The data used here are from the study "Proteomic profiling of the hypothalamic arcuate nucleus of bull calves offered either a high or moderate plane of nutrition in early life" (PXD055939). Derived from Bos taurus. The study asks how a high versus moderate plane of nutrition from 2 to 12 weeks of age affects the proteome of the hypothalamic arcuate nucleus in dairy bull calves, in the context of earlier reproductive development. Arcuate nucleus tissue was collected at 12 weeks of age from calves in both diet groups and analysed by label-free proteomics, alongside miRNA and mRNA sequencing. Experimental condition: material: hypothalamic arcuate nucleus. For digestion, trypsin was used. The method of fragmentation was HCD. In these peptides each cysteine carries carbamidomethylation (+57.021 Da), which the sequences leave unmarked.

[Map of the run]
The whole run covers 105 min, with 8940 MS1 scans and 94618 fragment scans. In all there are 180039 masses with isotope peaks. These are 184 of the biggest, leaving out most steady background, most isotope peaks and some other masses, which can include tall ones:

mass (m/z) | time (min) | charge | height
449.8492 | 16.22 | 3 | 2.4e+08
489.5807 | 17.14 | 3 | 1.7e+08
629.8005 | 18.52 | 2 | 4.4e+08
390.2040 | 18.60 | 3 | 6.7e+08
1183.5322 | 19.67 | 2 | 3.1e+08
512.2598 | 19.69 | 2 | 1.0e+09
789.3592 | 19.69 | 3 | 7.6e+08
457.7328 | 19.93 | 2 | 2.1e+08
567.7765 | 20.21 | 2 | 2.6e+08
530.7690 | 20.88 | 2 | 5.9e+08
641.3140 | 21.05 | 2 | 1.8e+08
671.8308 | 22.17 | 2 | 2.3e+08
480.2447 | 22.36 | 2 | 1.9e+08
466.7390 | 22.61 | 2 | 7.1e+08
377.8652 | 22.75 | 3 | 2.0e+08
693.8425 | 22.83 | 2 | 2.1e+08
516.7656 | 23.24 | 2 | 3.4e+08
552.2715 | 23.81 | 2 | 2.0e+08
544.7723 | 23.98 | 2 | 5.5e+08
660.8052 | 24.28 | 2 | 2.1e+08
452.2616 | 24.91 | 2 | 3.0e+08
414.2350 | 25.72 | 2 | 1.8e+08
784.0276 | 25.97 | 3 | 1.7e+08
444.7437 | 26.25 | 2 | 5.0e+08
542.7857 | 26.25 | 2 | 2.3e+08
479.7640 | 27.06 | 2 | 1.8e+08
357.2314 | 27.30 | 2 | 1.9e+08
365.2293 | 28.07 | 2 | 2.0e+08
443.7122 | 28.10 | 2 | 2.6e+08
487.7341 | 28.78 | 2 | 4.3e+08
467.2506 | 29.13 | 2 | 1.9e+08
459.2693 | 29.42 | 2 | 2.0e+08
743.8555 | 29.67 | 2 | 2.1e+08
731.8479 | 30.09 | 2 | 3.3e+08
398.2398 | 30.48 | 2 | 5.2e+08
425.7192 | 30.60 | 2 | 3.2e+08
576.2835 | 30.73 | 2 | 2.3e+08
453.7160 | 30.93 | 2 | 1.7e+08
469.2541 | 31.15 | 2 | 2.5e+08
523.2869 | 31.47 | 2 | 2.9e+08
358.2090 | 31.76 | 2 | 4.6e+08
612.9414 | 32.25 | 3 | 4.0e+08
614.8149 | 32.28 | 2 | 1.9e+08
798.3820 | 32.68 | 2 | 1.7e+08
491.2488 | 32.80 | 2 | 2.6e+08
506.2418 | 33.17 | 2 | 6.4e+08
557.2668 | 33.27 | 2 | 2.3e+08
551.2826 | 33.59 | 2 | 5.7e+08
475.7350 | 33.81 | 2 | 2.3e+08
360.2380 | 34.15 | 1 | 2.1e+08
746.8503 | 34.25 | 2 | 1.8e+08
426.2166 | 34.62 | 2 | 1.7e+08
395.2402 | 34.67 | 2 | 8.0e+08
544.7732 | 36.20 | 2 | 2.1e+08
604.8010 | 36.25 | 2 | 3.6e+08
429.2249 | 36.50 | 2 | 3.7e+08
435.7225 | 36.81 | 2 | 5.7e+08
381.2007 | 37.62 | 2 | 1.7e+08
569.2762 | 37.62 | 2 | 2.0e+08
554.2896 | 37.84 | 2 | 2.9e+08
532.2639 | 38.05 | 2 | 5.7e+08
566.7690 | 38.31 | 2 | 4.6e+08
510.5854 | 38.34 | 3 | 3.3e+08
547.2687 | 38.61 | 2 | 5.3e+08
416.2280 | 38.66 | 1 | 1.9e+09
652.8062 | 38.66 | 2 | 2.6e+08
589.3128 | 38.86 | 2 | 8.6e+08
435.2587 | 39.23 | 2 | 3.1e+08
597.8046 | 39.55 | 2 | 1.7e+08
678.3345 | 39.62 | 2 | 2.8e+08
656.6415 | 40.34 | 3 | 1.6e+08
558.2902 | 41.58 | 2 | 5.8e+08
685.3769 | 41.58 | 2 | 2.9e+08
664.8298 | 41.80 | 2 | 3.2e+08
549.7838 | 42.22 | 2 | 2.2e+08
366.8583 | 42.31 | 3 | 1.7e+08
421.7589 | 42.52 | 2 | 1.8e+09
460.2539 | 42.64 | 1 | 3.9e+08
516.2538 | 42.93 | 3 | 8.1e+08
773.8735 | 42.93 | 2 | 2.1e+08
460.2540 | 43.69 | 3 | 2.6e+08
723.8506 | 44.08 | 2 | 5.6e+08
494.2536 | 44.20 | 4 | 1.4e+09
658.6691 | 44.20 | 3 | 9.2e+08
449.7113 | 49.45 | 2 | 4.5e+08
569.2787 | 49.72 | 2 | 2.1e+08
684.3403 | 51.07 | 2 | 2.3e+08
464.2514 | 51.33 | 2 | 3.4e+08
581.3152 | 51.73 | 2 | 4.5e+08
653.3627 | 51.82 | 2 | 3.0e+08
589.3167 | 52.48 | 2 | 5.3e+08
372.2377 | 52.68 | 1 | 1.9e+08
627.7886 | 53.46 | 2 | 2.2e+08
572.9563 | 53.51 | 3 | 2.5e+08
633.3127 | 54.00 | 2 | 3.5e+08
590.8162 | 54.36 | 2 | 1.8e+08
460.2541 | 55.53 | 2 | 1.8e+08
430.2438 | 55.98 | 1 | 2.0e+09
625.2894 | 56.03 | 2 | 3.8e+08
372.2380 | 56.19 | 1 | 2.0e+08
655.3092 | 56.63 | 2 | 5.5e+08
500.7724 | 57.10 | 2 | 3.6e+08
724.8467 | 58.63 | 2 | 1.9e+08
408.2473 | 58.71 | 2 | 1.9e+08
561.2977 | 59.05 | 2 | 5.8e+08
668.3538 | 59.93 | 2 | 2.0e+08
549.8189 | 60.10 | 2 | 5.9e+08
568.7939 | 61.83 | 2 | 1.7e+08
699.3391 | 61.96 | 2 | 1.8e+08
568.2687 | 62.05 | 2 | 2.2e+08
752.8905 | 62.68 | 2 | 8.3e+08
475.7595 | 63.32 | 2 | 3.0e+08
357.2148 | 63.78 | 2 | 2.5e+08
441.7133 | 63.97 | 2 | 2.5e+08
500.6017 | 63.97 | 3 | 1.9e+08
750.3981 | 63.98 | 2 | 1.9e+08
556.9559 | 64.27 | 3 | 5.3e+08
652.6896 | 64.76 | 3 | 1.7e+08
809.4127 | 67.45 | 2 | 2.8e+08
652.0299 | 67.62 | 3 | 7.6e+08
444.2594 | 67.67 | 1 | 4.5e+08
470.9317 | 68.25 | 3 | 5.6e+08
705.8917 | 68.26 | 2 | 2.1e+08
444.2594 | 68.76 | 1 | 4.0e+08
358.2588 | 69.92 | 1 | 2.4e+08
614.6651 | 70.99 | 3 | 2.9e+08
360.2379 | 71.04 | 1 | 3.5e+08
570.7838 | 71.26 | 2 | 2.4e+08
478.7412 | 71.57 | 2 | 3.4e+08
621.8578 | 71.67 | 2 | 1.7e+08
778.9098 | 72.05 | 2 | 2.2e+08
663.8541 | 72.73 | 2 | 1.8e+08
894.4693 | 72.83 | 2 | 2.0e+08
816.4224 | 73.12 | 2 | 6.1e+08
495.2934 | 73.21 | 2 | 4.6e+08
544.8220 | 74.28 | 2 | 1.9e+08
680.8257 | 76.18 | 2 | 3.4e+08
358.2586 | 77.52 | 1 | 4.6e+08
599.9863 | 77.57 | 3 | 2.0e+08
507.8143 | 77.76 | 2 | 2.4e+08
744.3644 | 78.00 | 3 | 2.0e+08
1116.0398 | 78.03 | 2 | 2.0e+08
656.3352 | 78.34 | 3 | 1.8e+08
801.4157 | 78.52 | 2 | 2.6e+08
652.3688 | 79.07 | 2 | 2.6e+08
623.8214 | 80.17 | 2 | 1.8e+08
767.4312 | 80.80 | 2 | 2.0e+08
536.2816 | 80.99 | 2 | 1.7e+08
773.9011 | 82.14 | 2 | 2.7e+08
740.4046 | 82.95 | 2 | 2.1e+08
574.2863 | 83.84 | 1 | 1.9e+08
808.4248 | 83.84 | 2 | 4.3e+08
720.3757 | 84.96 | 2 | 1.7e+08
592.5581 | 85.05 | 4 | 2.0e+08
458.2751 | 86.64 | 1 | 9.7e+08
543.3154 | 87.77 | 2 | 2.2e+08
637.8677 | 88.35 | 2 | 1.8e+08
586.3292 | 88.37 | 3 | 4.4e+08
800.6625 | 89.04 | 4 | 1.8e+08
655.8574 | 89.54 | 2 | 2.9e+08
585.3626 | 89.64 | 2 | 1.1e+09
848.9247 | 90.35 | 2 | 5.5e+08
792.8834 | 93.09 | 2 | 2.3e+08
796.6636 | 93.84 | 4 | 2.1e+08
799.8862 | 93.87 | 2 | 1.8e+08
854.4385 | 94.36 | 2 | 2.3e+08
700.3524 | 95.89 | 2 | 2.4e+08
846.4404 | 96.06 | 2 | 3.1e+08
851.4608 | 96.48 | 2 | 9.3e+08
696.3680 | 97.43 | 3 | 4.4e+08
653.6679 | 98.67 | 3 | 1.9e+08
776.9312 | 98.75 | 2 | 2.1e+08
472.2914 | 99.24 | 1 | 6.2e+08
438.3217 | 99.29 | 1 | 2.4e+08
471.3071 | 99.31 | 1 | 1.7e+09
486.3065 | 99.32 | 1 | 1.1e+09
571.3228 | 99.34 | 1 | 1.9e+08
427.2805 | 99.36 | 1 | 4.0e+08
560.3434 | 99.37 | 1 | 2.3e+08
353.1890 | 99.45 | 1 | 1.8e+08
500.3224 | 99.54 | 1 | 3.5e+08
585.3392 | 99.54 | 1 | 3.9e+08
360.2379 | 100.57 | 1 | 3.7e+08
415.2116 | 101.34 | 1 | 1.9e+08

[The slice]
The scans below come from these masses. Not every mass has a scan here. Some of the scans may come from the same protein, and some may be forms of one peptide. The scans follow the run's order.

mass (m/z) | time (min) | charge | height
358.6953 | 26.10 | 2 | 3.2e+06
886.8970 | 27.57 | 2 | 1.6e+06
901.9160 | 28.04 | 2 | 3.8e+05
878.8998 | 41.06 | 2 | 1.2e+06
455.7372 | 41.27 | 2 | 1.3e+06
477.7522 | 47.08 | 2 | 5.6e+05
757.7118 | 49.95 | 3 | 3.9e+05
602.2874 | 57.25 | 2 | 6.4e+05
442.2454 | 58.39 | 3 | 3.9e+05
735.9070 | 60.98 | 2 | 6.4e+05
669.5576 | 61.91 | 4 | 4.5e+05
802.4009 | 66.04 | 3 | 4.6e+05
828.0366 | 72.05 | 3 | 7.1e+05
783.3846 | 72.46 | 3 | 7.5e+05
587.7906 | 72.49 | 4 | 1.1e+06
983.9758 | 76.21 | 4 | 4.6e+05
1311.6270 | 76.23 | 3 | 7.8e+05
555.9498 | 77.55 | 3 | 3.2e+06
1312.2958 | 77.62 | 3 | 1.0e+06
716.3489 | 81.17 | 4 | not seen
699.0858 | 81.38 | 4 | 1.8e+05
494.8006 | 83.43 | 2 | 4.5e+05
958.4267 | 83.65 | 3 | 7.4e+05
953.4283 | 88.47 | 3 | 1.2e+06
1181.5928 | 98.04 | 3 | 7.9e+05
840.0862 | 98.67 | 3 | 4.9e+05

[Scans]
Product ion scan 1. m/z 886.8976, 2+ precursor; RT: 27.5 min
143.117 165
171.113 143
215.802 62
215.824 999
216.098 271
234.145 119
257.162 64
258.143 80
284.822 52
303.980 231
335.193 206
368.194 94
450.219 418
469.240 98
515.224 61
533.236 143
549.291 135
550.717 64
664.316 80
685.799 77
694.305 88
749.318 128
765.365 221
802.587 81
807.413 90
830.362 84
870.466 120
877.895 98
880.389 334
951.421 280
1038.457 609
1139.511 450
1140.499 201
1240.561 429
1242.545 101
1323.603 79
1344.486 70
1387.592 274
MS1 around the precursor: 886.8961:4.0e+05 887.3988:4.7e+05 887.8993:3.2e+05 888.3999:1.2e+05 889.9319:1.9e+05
Best hit: GLSQM[Oxidation]TTSADTDVDTSK
ID confidence: very high, 99%
Protein: Adducin 2 (ADD2, F1MXA4)
Peak assignments:
- 143.117: a2+
- 171.113: b2+
- 216.098: SQ internal
- 234.145: y2+
- 258.143: b3+
- 335.193: y3+
- 368.194: b4-H2O+
- 450.219: y4+
- 469.240: b5-CH4SO+
- 515.224: b5-H2O+
- 533.236: b5+
- 549.291: y5+
- 664.316: y6+
- 694.305: y13++
- 749.318: y14-H2O++
- 765.365: y7+
- 877.895: p-H2O++
- 880.389: y8+
- 951.421: y9+
- 1038.457: y10+
- 1139.511: y11+
- 1240.561: y12+
- 1387.592: y13+

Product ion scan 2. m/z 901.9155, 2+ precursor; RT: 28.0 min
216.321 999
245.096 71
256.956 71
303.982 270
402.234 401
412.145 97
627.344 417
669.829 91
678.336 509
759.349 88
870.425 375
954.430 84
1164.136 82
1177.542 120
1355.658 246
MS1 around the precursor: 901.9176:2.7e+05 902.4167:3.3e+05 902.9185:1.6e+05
Best hit: GSSSEPM[Oxidation]QLGGEPQPASK
ID confidence: low, 60%
Runners-up: none of these (low, 40%)
Protein: Protein transport protein sec16 (SEC16A, F1N6K7), if the peptide is right
Peak assignments:
- 245.096: PM[Oxidation] internal
- 402.234: y4+
- 627.344: y6+
- 678.336: y13++
- 870.425: y9+
- 1355.658: y13+

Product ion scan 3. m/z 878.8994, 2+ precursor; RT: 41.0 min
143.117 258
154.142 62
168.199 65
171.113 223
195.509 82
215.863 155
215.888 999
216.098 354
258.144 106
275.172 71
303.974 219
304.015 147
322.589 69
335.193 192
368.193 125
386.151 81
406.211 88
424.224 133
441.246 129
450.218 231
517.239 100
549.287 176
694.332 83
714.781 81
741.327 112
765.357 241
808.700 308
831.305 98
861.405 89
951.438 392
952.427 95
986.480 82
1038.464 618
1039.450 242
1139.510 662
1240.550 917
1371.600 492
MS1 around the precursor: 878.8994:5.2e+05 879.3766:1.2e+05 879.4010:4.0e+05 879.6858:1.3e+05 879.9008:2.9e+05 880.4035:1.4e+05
Compared with scan 1, the neutral mass is about 16.00 Da lighter. The peaks in common include that scan's y3+, y4+, y5+, y7+, y9+, y10+, y11+ and y12+. Moved by the same mass: scan 1's b5+ to 517.239, y13+ to 1371.600.
Best hit: GLSQMTTSADTDVDTSK
ID confidence: very high, 99%
Protein: Adducin 2 (ADD2, F1MXA4)
Peak assignments:
- 143.117: a2+
- 171.113: b2+
- 216.098: SQ internal
- 258.144: b3+
- 335.193: y3+
- 368.193: b4-H2O+
- 450.218: y4+
- 517.239: b5+
- 549.287: y5+
- 741.327: y14-H2O++
- 765.357: y7+
- 951.438: y9+
- 1038.464: y10+
- 1139.510: y11+
- 1240.550: y12+
- 1371.600: y13+

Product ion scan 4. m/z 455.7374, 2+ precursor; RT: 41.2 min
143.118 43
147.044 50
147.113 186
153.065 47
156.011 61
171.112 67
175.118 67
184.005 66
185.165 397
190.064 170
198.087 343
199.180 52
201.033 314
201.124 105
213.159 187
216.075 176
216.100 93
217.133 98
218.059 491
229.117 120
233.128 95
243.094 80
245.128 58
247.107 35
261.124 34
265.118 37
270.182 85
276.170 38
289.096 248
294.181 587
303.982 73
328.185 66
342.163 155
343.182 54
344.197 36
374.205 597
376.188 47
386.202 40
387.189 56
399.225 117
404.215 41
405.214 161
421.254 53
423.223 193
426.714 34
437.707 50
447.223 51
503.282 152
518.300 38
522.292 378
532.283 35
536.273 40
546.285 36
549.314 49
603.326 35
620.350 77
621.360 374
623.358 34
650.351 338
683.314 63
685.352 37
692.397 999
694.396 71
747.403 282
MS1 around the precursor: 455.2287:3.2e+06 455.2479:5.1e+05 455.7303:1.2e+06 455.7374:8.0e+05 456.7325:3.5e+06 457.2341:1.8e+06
Best hit: YPFVQEK
ID confidence: high, 95%
Protein: Adducin 2 (ADD2, F1MXA4)
Peak assignments:
- 147.113: y1+
- 233.128: a2+
- 261.124: b2+
- 344.197: PFV internal
- 374.205: y6++
- 386.202: y3-H2O+
- 387.189: y3-NH3+
- 404.215: y3+
- 447.223: p-NH3++
- 503.282: y4+
- 650.351: y5+
- 747.403: y6+
Probable co-eluting peptide: GCAVVEFK (2+, m/z 455.23): b2+ 218.059, b3+ 289.096, y2+ 294.181, y3+ 423.223, y4+ 522.292, y5+ 621.360, y6+ 692.397

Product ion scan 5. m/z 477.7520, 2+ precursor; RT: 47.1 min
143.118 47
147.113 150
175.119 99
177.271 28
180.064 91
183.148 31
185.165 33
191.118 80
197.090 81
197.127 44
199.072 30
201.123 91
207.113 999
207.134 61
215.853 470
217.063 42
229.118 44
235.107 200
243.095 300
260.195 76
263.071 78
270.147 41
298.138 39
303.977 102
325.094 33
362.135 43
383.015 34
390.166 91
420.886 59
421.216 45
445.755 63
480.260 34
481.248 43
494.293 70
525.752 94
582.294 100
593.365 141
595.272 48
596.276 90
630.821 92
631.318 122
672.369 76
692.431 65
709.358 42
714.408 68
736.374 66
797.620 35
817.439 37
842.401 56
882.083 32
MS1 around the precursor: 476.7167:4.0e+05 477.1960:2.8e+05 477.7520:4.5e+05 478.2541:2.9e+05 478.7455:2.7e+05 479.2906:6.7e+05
Best hit: M[Oxidation]DVVYALK
ID confidence: moderate, 80%
Runners-up: none of these (very low, 20%)
Protein: Histone H4 (P62803), if the peptide is right
Peak assignments:
- 147.113: y1+
- 199.072: b2-CH4SO+
- 260.195: y2+
- 263.071: b2+
- 298.138: b3-CH4SO+
- 362.135: b3+
- 494.293: y4+
- 593.365: y5+
- 692.431: y6+

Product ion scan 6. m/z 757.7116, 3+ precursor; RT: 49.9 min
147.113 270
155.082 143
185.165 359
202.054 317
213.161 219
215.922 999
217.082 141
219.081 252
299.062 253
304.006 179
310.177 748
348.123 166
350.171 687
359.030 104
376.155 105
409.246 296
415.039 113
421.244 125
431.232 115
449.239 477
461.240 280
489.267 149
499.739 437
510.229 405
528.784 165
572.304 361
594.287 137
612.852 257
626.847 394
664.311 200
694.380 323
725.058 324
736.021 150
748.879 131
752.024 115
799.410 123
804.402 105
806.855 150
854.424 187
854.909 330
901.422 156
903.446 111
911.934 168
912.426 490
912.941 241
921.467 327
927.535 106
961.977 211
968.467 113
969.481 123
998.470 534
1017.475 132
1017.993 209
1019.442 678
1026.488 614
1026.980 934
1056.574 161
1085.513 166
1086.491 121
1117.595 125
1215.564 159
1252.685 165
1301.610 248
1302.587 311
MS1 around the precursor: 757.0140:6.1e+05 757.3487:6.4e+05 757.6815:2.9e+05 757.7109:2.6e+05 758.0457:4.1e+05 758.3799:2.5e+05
Best hit: unknown

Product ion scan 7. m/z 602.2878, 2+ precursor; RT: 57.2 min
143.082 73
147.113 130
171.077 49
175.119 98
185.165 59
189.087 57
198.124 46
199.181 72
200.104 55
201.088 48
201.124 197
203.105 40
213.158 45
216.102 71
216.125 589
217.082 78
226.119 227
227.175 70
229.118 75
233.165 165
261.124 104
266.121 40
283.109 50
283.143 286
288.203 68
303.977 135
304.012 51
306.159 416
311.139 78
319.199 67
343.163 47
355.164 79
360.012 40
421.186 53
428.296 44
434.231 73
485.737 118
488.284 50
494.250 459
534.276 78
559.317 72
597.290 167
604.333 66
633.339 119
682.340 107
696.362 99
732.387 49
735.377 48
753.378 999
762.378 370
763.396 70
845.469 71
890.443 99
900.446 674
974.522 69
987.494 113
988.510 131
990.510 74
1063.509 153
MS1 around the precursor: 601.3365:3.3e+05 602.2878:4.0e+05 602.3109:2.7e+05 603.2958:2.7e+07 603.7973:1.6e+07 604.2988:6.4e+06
Best hit: TDPQEVLDMR
ID confidence: very high, 99%
Protein: Adducin 2 (ADD2, F1MXA4)
Peak assignments:
- 175.119: y1+
- 189.087: a2+
- 217.082: b2+
- 306.159: y2+
- 355.164: PQE internal
- 421.186: y3+
- 485.737: y8-NH3++
- 494.250: y8++
- 534.276: y4+
- 633.339: y5+
- 682.340: PQEVLD internal
- 762.378: y6+
- 890.443: y7+
- 987.494: y8+

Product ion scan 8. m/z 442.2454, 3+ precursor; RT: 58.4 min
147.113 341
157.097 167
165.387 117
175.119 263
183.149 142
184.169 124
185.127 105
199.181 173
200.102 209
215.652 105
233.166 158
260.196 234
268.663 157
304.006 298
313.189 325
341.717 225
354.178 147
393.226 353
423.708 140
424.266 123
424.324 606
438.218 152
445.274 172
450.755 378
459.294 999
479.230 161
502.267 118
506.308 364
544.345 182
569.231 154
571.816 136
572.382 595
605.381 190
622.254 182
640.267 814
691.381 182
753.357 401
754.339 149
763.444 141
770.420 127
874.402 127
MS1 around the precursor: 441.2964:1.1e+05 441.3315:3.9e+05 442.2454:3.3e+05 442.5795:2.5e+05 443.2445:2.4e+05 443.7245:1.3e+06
Best hit: DTGHSAALLAQLK
ID confidence: high, 90%
Protein: Kelch repeat and BTB domain containing 7 (KBTBD7, A0AAA9SWN6)
Peak assignments:
- 147.113: y1+
- 260.196: y2+
- 313.189: LAQ internal
- 459.294: y4+
- 569.231: b6+
- 572.382: y5+
- 622.254: b7-H2O+
- 640.267: b7+
- 753.357: b8+
Probable co-eluting peptide: SPLEHGTVLFAR (3+, m/z 442.91): y1+ 175.119, y3+ 393.226, y4+ 506.308, y5+ 605.381, y7+ 763.444

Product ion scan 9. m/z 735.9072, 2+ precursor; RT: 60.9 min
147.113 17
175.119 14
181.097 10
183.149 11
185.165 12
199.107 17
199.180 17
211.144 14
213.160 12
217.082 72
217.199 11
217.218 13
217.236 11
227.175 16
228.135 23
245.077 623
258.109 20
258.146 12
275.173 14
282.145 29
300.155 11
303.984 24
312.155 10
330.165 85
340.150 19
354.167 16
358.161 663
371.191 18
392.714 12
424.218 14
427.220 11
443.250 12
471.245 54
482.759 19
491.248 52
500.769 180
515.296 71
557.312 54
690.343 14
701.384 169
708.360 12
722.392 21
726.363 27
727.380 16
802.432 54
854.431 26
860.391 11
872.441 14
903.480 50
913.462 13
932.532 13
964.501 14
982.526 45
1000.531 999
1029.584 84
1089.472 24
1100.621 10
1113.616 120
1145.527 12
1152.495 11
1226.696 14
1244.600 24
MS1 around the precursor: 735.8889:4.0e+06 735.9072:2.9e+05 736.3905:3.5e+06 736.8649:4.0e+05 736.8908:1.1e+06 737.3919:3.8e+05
Best hit: QELAPPLPAPQGPR
ID confidence: high, 90%
Protein: Protein transport protein sec16 (SEC16A, F1N6K7)
Peak assignments:
- 175.119: y1+
- 258.109: b2+
- 354.167: b3-NH3+
- 371.191: b3+
- 424.218: b4-H2O+
- 515.296: y10++
- 722.392: y7+
- 932.532: y9+
- 1029.584: y10+
- 1100.621: y11+
Probable co-eluting peptide: DEILPTTPISEQK (2+, m/z 735.89): y1+ 147.113, b2+ 245.077, y2+ 275.173, b3+ 358.161, b4+ 471.245, y4+ 491.248, y6+ 701.384, y7+ 802.432, y8+ 903.480, y9+ 1000.531, y10+ 1113.616, y11+ 1226.696

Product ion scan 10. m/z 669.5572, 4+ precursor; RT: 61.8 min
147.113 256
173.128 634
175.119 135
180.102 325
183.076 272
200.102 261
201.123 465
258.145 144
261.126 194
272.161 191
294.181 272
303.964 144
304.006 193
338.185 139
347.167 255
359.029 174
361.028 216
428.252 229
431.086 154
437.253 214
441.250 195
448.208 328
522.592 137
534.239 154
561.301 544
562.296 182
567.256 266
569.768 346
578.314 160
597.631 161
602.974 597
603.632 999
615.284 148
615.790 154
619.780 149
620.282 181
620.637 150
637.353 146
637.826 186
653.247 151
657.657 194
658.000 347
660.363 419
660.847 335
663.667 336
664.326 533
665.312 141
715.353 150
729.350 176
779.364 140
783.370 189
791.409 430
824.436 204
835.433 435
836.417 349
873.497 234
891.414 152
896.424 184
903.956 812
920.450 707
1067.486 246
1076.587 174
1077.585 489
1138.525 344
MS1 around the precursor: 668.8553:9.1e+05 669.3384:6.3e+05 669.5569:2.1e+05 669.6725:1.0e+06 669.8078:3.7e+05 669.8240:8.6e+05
Best hit: unidentified

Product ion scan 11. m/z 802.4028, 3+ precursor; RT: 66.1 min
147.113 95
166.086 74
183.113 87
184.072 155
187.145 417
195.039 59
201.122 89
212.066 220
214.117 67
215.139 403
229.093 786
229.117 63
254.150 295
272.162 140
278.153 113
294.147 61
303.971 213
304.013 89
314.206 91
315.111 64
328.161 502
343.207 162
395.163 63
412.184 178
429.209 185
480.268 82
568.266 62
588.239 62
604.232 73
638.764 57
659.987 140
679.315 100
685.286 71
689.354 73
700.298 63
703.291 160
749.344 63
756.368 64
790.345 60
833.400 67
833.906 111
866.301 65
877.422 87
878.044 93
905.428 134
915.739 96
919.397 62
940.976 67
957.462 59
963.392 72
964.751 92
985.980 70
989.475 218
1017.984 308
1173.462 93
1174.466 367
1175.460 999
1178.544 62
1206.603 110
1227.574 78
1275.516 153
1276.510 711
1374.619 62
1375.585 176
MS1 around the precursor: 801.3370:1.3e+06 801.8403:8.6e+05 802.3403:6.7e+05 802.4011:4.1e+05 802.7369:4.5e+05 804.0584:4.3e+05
Best hit: LSAVGPAGSGGPNLEALDM[Oxidation]TAHPAR
ID confidence: high, 90%
Protein: Protein transport protein sec16 (SEC16A, F1N6K7)
Peak assignments:
- 183.113: b2-H2O+
- 201.122: b2+
- 254.150: b3-H2O+
- 272.162: b3+
- 343.207: y3+
- 480.268: y4+
- 833.400: y16++
- 833.906: y16++ iso1
- 905.428: y18++
- 985.980: y21-CH4SO++
- 989.475: y20++
- 1017.984: y21++
- 1227.574: y11+

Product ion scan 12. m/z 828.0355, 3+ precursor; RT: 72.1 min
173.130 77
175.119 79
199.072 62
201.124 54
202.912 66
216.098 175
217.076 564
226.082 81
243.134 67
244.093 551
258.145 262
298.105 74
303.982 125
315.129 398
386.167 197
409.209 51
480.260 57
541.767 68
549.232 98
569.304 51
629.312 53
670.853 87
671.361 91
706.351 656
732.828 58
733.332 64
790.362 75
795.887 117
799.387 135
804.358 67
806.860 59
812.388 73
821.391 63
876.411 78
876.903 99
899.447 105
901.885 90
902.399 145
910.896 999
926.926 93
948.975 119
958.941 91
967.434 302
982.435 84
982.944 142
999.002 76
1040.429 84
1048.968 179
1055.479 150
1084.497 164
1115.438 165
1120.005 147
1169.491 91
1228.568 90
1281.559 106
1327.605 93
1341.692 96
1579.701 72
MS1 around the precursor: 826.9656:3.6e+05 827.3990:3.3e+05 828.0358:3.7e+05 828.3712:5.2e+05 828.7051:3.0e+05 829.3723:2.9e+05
Best hit: NEAAYLPSGDHSANSFDPESAFR
ID confidence: very high, 99%
Protein: Protein transport protein sec16 (SEC16A, F1N6K7)
Peak assignments:
- 175.119: y1+
- 216.098: a2+
- 226.082: b2-H2O+
- 244.093: b2+
- 298.105: b3-NH3+
- 315.129: b3+
- 386.167: b4+
- 480.260: y4+
- 549.232: b5+
- 706.351: y6+
- 732.828: y13++
- 733.332: y13++ iso1
- 804.358: y7-NH3+
- 901.885: y17-H2O++
- 910.896: y17++
- 967.434: y18++
- 1048.968: y19++
- 1055.479: y9+
- 1084.497: y20++
- 1120.005: y21++

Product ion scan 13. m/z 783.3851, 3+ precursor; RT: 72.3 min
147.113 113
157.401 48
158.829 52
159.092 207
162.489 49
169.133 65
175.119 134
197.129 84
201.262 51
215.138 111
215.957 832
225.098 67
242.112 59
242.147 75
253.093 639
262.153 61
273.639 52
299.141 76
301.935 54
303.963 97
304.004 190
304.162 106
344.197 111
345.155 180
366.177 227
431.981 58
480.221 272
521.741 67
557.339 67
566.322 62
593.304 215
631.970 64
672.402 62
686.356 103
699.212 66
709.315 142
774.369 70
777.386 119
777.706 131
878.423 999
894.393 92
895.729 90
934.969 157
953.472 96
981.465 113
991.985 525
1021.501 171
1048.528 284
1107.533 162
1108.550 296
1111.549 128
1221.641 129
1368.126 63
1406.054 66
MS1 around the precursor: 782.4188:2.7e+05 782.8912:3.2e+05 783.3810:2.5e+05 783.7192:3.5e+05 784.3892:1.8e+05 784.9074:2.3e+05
Best hit: DHINLPGFSGENPLRGPNEER
ID confidence: high, 90%
Protein: Purine nucleoside phosphorylase (PNP, P55859)
Peak assignments:
- 175.119: y1+
- 225.098: a2+
- 253.093: b2+
- 304.162: y2+
- 366.177: b3+
- 480.221: b4+
- 593.304: b5+
- 777.386: p-H2O+++
- 777.706: p-NH3+++
- 878.423: y16++
- 934.969: y17++
- 953.472: y8-NH3+
- 991.985: y18++
- 1048.528: y19++
- 1108.550: y20-NH3++

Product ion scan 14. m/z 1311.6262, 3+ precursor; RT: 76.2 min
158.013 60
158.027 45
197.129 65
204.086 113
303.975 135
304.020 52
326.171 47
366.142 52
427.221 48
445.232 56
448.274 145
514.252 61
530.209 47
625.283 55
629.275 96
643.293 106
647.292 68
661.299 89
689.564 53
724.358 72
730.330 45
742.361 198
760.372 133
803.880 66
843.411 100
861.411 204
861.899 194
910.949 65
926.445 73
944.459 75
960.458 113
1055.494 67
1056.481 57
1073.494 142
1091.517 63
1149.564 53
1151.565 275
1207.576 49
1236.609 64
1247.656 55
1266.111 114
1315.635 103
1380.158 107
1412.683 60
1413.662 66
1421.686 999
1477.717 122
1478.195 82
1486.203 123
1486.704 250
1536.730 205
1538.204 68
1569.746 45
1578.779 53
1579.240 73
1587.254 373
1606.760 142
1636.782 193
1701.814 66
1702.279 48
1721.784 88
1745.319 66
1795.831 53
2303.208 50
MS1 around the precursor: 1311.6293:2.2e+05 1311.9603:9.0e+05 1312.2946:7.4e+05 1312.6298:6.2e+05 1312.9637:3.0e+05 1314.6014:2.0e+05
Best hit: LTETSEVTTEPDVTQPEGVVVN[Deamidated]GREDEQTVEDTLSK
ID confidence: high, 90%
Protein: Adducin 2 (ADD2, F1MXA4)
Peak assignments:
- 197.129: b2-H2O+
- 326.171: b3-H2O+
- 427.221: b4-H2O+
- 445.232: b4+
- 448.274: y4+
- 514.252: b5-H2O+
- 643.293: b6-H2O+
- 661.299: b6+
- 742.361: b7-H2O+
- 760.372: b7+
- 803.880: y14++
- 843.411: b8-H2O+
- 861.411: b8+
- 944.459: b9-H2O+
- 960.458: y17++
- 1073.494: b10-H2O+
- 1091.517: b10+
- 1149.564: y10+
- 1151.565: y21++
- 1266.111: y23++
- 1315.635: y24++
- 1412.683: y26-H2O++
- 1421.686: y26++
- 1477.717: y27-NH3++
- 1486.203: y27++
- 1486.704: y27++ iso1
- 1536.730: y28++
- 1587.254: y29++
- 1606.760: y14+
- 1636.782: y30++
- 1721.784: y15+

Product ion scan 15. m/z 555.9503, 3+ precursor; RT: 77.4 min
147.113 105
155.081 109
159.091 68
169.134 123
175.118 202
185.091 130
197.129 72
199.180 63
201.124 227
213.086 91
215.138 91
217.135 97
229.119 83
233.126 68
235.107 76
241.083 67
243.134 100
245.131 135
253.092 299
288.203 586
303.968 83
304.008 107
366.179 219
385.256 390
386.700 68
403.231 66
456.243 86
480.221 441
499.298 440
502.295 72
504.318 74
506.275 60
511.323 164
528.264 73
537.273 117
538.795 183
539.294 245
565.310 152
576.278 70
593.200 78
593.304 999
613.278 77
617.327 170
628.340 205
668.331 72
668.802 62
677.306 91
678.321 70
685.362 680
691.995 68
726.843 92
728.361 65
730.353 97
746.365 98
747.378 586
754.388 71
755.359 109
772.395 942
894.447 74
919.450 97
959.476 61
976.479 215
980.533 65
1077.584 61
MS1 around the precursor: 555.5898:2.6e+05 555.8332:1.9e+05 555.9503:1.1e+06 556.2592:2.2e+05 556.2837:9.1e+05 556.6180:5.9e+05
Relative to scan 13, the neutral mass is about 682.30 Da lighter. Shared peaks include scan 13's b2+, b3+, b4+, b5+ and y1+. Moved by the same mass, divided by the ion's charge: scan 13's y16++ to 537.273 (y10++ here).
Best hit: DHINLPGFSGENPLR
ID confidence: very high, 99%
Protein: Purine nucleoside phosphorylase (PNP, P55859)
Peak assignments:
- 155.081: PG internal
- 175.118: y1+
- 235.107: FS internal
- 253.092: b2+
- 288.203: y2+
- 366.179: b3+
- 385.256: y3+
- 386.700: y7++
- 480.221: b4+
- 499.298: y4+
- 528.264: y10-H2O++
- 537.273: y10++
- 565.310: a5+
- 576.278: b5-NH3+
- 593.304: b5+
- 628.340: y5+
- 668.331: y6-NH3+
- 685.362: y6+
- 730.353: b7-NH3+
- 746.365: b14++
- 747.378: b7+
- 754.388: y7-H2O+
- 755.359: y7-NH3+
- 772.395: y7+
- 894.447: b8+
- 976.479: y9+

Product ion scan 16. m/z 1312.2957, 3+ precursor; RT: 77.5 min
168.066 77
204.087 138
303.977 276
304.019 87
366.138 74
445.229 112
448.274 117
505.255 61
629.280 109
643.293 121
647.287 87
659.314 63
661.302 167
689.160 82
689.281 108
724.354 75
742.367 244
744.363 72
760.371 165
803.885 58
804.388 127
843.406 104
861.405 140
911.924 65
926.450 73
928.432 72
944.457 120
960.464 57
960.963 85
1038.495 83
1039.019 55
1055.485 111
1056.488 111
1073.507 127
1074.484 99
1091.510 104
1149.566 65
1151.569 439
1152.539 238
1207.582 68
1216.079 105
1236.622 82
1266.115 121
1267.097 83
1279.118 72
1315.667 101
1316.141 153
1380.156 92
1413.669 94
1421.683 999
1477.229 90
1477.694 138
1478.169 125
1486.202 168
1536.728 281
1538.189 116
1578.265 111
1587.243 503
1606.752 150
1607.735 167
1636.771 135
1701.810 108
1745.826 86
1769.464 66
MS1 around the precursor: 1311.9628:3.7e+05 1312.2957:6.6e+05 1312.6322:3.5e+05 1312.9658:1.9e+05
Best hit: LTETSEVTTEPDVTQPEGVVVN[Deamidated]GREDEQTVEDTLSK as its M+2 isotope
ID confidence: high, 90%
Protein: Adducin 2 (ADD2, F1MXA4)
Peak assignments:
- 445.229: b4+
- 448.274: y4+
- 643.293: b6-H2O+
- 661.302: b6+
- 742.367: b7-H2O+
- 760.371: b7+
- 803.885: y14++
- 804.388: y14++ iso1
- 843.406: b8-H2O+
- 861.405: b8+
- 944.457: b9-H2O+
- 960.464: y17++
- 960.963: y17++ iso1
- 1038.495: y19++
- 1073.507: b10-H2O+
- 1091.510: b10+
- 1149.566: y10+
- 1151.569: y21++
- 1266.115: y23++
- 1315.667: y24++
- 1421.683: y26++
- 1477.694: y27-NH3++
- 1486.202: y27++
- 1536.728: y28++
- 1578.265: y29-H2O++
- 1587.243: y29++
- 1606.752: y14+
- 1636.771: y30++

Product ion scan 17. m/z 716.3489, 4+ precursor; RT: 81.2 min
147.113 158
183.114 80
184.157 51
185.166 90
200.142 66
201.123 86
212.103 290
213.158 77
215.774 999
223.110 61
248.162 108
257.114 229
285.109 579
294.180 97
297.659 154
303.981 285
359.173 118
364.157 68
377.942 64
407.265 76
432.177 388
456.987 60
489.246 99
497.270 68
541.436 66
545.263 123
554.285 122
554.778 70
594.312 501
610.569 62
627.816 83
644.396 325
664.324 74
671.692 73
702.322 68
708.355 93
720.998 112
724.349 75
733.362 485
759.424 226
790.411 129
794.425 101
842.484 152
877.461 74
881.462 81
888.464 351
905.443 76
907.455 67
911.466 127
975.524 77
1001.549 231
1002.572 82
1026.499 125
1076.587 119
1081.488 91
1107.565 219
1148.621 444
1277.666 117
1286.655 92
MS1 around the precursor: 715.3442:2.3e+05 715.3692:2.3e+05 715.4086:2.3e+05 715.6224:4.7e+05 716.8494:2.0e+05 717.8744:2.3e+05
Best hit: LTQAQTFDYSEIPNFPESTVPGHAGR
ID confidence: high, 90%
Protein: Purine nucleoside phosphorylase (PNP, P55859)
Peak assignments:
- 297.659: y6++
- 359.173: PNF internal
- 489.246: y14+++
- 554.285: y11++
- 594.312: y6+
- 627.816: y12++
- 733.362: y14++
- 790.411: b7+
- 794.425: y8+
- 881.462: y9+
- 905.443: b8+
- 1107.565: y11+

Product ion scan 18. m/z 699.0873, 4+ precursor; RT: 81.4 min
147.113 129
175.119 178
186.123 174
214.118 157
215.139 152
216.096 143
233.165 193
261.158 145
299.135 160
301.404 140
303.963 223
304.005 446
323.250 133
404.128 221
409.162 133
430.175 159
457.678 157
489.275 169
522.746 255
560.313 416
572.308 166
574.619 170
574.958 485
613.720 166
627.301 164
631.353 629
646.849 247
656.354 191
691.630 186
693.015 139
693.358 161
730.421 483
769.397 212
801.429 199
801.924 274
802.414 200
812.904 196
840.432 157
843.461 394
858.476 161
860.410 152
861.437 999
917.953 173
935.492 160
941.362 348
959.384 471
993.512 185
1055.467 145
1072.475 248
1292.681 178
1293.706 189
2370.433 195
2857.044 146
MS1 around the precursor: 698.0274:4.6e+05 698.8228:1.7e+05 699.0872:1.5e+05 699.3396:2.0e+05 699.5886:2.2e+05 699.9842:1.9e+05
Best hit: LGDHGYDNSLPSMNPFLAAHGPAFHK
ID confidence: high, 90%
Protein: Bis(5'-adenosyl)-triphosphatase ENPP4 (ENPP4, A2VDP5)
Peak assignments:
- 147.113: y1+
- 430.175: PSMN internal
- 574.619: y16+++
- 646.849: y12++
- 656.354: y6+
- 769.397: y14++
- 812.904: y15++
- 861.437: y16++
- 935.492: y9+
- 941.362: b9-H2O+
- 959.384: b9+
- 1072.475: b10+
- 1292.681: y12+
Probable co-eluting peptide: DDDTNFHM[Oxidation]DFIVAASNLR (3+, m/z 699.65): y1+ 175.119, y4+ 489.275, y5+ 560.313, y6+ 631.353, y7+ 730.421

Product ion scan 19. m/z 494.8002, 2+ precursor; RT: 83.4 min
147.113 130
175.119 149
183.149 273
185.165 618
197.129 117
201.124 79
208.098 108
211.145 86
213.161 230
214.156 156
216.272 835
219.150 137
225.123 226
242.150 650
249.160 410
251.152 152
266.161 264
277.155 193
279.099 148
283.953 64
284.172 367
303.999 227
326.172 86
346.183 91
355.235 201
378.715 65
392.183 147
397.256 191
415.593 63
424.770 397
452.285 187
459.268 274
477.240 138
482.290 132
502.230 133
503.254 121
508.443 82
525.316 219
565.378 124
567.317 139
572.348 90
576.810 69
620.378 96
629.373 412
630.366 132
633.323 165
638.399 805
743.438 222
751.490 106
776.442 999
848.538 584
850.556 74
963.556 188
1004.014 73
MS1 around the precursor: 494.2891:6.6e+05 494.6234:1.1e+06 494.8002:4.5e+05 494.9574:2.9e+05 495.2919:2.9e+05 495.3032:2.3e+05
Best hit: LVFGILNGR
ID confidence: very high, 99%
Protein: Purine nucleoside phosphorylase (PNP, P55859)
Peak assignments:
- 175.119: y1+
- 185.165: a2+
- 213.161: b2+
- 346.183: y3+
- 459.268: y4+
- 572.348: y5+
- 629.373: y6+
- 776.442: y7+
Probable co-eluting peptide: IQLYDPILQIHK (3+, m/z 494.29): y1+ 147.113, b2+ 242.150, y2+ 284.172, b3+ 355.235, y3+ 397.256, y4+ 525.316, b5+ 633.323, y5+ 638.399, y7+ 848.538, y8+ 963.556

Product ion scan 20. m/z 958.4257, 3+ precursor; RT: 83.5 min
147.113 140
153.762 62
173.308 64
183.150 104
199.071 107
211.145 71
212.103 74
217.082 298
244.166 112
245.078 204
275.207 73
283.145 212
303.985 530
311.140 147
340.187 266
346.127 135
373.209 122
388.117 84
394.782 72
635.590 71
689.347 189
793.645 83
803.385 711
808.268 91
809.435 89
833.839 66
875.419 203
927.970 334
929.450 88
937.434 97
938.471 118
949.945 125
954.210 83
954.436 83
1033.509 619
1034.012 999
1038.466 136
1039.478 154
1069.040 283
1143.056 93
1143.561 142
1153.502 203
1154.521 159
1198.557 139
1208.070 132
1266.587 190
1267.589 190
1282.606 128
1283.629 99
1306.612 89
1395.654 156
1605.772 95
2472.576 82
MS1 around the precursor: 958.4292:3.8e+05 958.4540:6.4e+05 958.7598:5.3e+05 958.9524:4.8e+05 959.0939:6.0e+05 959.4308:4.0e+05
Best hit: DESEEM[Oxidation]APNPFSQLTDQELEEYKK
ID confidence: high, 90%
Protein: Adducin 2 (ADD2, F1MXA4)
Peak assignments:
- 147.113: y1+
- 217.082: a2+
- 245.078: b2+
- 275.207: y2+
- 346.127: ESE internal
- 689.347: y11-H2O++
- 808.268: b7+
- 809.435: y6+
- 927.970: y15++
- 938.471: y7+
- 1033.509: y17++
- 1034.012: y17++ iso1
- 1069.040: y18++
- 1198.557: y20-NH3++
- 1282.606: y10+
- 1306.612: y22-NH3++

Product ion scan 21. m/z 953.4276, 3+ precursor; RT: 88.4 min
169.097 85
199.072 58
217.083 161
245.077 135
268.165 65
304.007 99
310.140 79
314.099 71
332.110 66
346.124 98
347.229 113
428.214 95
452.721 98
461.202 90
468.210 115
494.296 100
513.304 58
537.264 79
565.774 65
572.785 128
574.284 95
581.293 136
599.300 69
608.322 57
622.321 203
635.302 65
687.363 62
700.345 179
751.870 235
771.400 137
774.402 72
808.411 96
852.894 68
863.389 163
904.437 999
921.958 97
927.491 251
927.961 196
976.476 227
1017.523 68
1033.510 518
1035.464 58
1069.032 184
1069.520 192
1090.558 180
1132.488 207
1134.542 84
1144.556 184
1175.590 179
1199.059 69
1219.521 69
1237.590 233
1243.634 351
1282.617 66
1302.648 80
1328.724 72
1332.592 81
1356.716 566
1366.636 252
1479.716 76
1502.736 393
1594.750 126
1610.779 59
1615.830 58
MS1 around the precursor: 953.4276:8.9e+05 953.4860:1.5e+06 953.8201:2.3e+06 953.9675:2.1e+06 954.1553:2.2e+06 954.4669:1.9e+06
Best hit: DESEEMAPNPFSQLTDQELEEYKK as its M+1 isotope
ID confidence: high, 90%
Protein: Adducin 2 (ADD2, F1MXA4)
Peak assignments:
- 217.083: a2+
- 245.077: b2+
- 314.099: b3-H2O+
- 332.110: b3+
- 927.961: y15++
- 976.476: y16-NH3++
- 1033.510: y17++
- 1069.032: y18++
- 1134.542: y19++
- 1199.059: y20++
- 1282.617: y10+
- 1610.779: y13+

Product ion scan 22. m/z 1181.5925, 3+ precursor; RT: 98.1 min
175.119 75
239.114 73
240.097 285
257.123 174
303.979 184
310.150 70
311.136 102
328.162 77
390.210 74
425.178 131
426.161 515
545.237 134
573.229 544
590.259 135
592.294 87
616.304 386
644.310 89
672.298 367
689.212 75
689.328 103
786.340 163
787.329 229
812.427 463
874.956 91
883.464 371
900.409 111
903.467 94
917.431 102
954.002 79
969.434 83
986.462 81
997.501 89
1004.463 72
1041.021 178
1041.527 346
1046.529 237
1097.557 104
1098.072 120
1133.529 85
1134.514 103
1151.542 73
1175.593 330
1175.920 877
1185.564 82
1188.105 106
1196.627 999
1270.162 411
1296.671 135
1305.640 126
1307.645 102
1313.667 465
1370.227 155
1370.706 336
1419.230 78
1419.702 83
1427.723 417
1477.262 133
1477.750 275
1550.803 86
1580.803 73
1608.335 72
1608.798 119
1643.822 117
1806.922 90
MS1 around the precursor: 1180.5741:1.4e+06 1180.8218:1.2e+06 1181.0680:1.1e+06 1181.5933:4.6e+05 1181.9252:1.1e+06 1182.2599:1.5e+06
Best hit: QQADFVDLSFPTISSTGPNGAIIHYAPVPETNR
ID confidence: very high, 99%
Protein: Xaa-Pro aminopeptidase 1 (XPNPEP1, Q1JPJ2)
Peak assignments:
- 175.119: y1+
- 239.114: b2-H2O+
- 240.097: b2-NH3+
- 257.123: b2+
- 310.150: b3-H2O+
- 311.136: b3-NH3+
- 328.162: b3+
- 390.210: y3+
- 425.178: b4-H2O+
- 426.161: b4-NH3+
- 573.229: b5-NH3+
- 590.259: b5+
- 592.294: y10++
- 616.304: y5+
- 672.298: b6-NH3+
- 689.328: b6+
- 786.340: b7-H2O+
- 787.329: b7-NH3+
- 812.427: y7+
- 874.956: y16++
- 883.464: y8+
- 900.409: b8-NH3+
- 903.467: y17++
- 917.431: b8+
- 954.002: y18++
- 986.462: b9-H2O+
- 997.501: y19++
- 1004.463: b9+
- 1041.021: y20++
- 1041.527: y20++ iso1
- 1046.529: y9+
- 1097.557: y21++
- 1133.529: b10-H2O+
- 1134.514: b10-NH3+
- 1151.542: b10+
- 1175.593: p-H2O+++
- 1175.920: p-NH3+++
- 1188.105: y23-NH3++
- 1196.627: y23++
- 1270.162: y24++
- 1296.671: y11+
- 1313.667: y25++
- 1370.227: y26++
- 1419.230: y27-NH3++
- 1427.723: y27++
- 1477.262: y28++
- 1550.803: y29++
- 1608.335: y30++
- 1643.822: y31++

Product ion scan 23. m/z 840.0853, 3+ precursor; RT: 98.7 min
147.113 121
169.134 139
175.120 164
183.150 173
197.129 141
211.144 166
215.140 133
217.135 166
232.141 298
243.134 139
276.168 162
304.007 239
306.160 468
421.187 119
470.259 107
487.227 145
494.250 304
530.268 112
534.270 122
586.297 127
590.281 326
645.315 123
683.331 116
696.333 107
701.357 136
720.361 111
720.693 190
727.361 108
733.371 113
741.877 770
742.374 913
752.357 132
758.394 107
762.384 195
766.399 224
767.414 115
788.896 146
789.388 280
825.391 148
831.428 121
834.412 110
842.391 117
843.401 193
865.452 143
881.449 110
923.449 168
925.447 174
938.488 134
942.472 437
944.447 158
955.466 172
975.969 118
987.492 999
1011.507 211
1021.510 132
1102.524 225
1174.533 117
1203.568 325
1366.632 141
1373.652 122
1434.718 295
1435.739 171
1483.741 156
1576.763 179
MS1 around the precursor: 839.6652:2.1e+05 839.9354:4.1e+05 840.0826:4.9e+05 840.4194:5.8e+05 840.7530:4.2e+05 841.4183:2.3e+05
Against scan 7, the neutral mass is about 1314.67 Da heavier. The peaks in common include that scan's y1+, y2+, y3+, y4+, y6+, y8+ and y8++.
Best hit: IENPNQFVPLYTDPQEVLDMR
ID confidence: very high, 99%
Protein: Adducin 2 (ADD2, F1MXA4)
Peak assignments:
- 175.120: y1+
- 215.140: a2+
- 243.134: b2+
- 306.160: y2+
- 421.187: y3+
- 470.259: QEVL internal
- 487.227: PNQF internal
- 494.250: y8++
- 534.270: y4+
- 586.297: PNQFV internal
- 590.281: PLYTD internal
- 696.333: b6+
- 762.384: y6+
- 788.896: y13++
- 825.391: b7-H2O+
- 834.412: p-NH3+++
- 843.401: b7+
- 925.447: b8-NH3+
- 942.472: b8+
- 987.492: y8+
- 1021.510: b9-H2O+
- 1102.524: y9+
- 1203.568: y10+
- 1366.632: y11+
- 1576.763: y13+

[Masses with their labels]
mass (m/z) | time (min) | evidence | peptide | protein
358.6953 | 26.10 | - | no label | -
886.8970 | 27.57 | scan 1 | GLSQM[Oxidation]TTSADTDVDTSK | ADD2
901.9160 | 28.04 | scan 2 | GSSSEPM[Oxidation]QLGGEPQPASK (uncertain) | SEC16A, if the peptide is right
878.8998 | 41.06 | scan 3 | GLSQMTTSADTDVDTSK | ADD2
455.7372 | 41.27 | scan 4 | YPFVQEK | ADD2
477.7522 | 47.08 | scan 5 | M[Oxidation]DVVYALK (uncertain) | Histone H4 (P62803), if the peptide is right
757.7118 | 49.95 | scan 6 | no label | -
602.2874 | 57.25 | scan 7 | TDPQEVLDMR | ADD2
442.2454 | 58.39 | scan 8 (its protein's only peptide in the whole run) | DTGHSAALLAQLK | KBTBD7 (rests on one peptide)
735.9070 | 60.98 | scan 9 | QELAPPLPAPQGPR | SEC16A
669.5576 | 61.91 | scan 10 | no label | -
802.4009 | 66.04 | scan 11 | LSAVGPAGSGGPNLEALDM[Oxidation]TAHPAR | SEC16A
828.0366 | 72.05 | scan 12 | NEAAYLPSGDHSANSFDPESAFR | SEC16A
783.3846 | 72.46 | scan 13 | DHINLPGFSGENPLRGPNEER | PNP
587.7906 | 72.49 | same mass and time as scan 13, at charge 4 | DHINLPGFSGENPLRGPNEER | PNP
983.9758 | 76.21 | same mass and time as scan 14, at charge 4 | LTETSEVTTEPDVTQPEGVVVN[Deamidated]GREDEQTVEDTLSK | ADD2
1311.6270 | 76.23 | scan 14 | LTETSEVTTEPDVTQPEGVVVN[Deamidated]GREDEQTVEDTLSK | ADD2
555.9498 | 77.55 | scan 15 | DHINLPGFSGENPLR | PNP
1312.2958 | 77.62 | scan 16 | LTETSEVTTEPDVTQPEGVVVN[Deamidated]GREDEQTVEDTLSK as its M+2 isotope | ADD2
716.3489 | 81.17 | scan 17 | LTQAQTFDYSEIPNFPESTVPGHAGR | PNP
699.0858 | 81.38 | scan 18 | LGDHGYDNSLPSMNPFLAAHGPAFHK | ENPP4
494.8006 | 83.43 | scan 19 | LVFGILNGR | PNP
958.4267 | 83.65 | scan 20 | DESEEM[Oxidation]APNPFSQLTDQELEEYKK | ADD2
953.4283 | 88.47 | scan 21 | DESEEMAPNPFSQLTDQELEEYKK as its M+1 isotope | ADD2
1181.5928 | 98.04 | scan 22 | QQADFVDLSFPTISSTGPNGAIIHYAPVPETNR | XPNPEP1
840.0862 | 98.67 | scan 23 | IENPNQFVPLYTDPQEVLDMR | ADD2

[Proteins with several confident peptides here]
- Scans 1, 3, 4, 7, 14, 16, 20, 21 and 23: 6 peptides of Adducin 2 (ADD2, F1MXA4). These scans cover residues 385-391, 479-499, 547-570 and 627-679 of its 724 residues.
- Scans 9, 11 and 12: 3 peptides of Protein transport protein sec16 (SEC16A, F1N6K7). These scans cover residues 280-302, 496-520 and 1053-1066 of its 2328 residues. Scan 2 may belong here too.
- Scans 13, 15, 17 and 19: 4 peptides of Purine nucleoside phosphorylase (PNP, P55859). These scans cover residues 42-76 and 134-154 of its 289 residues.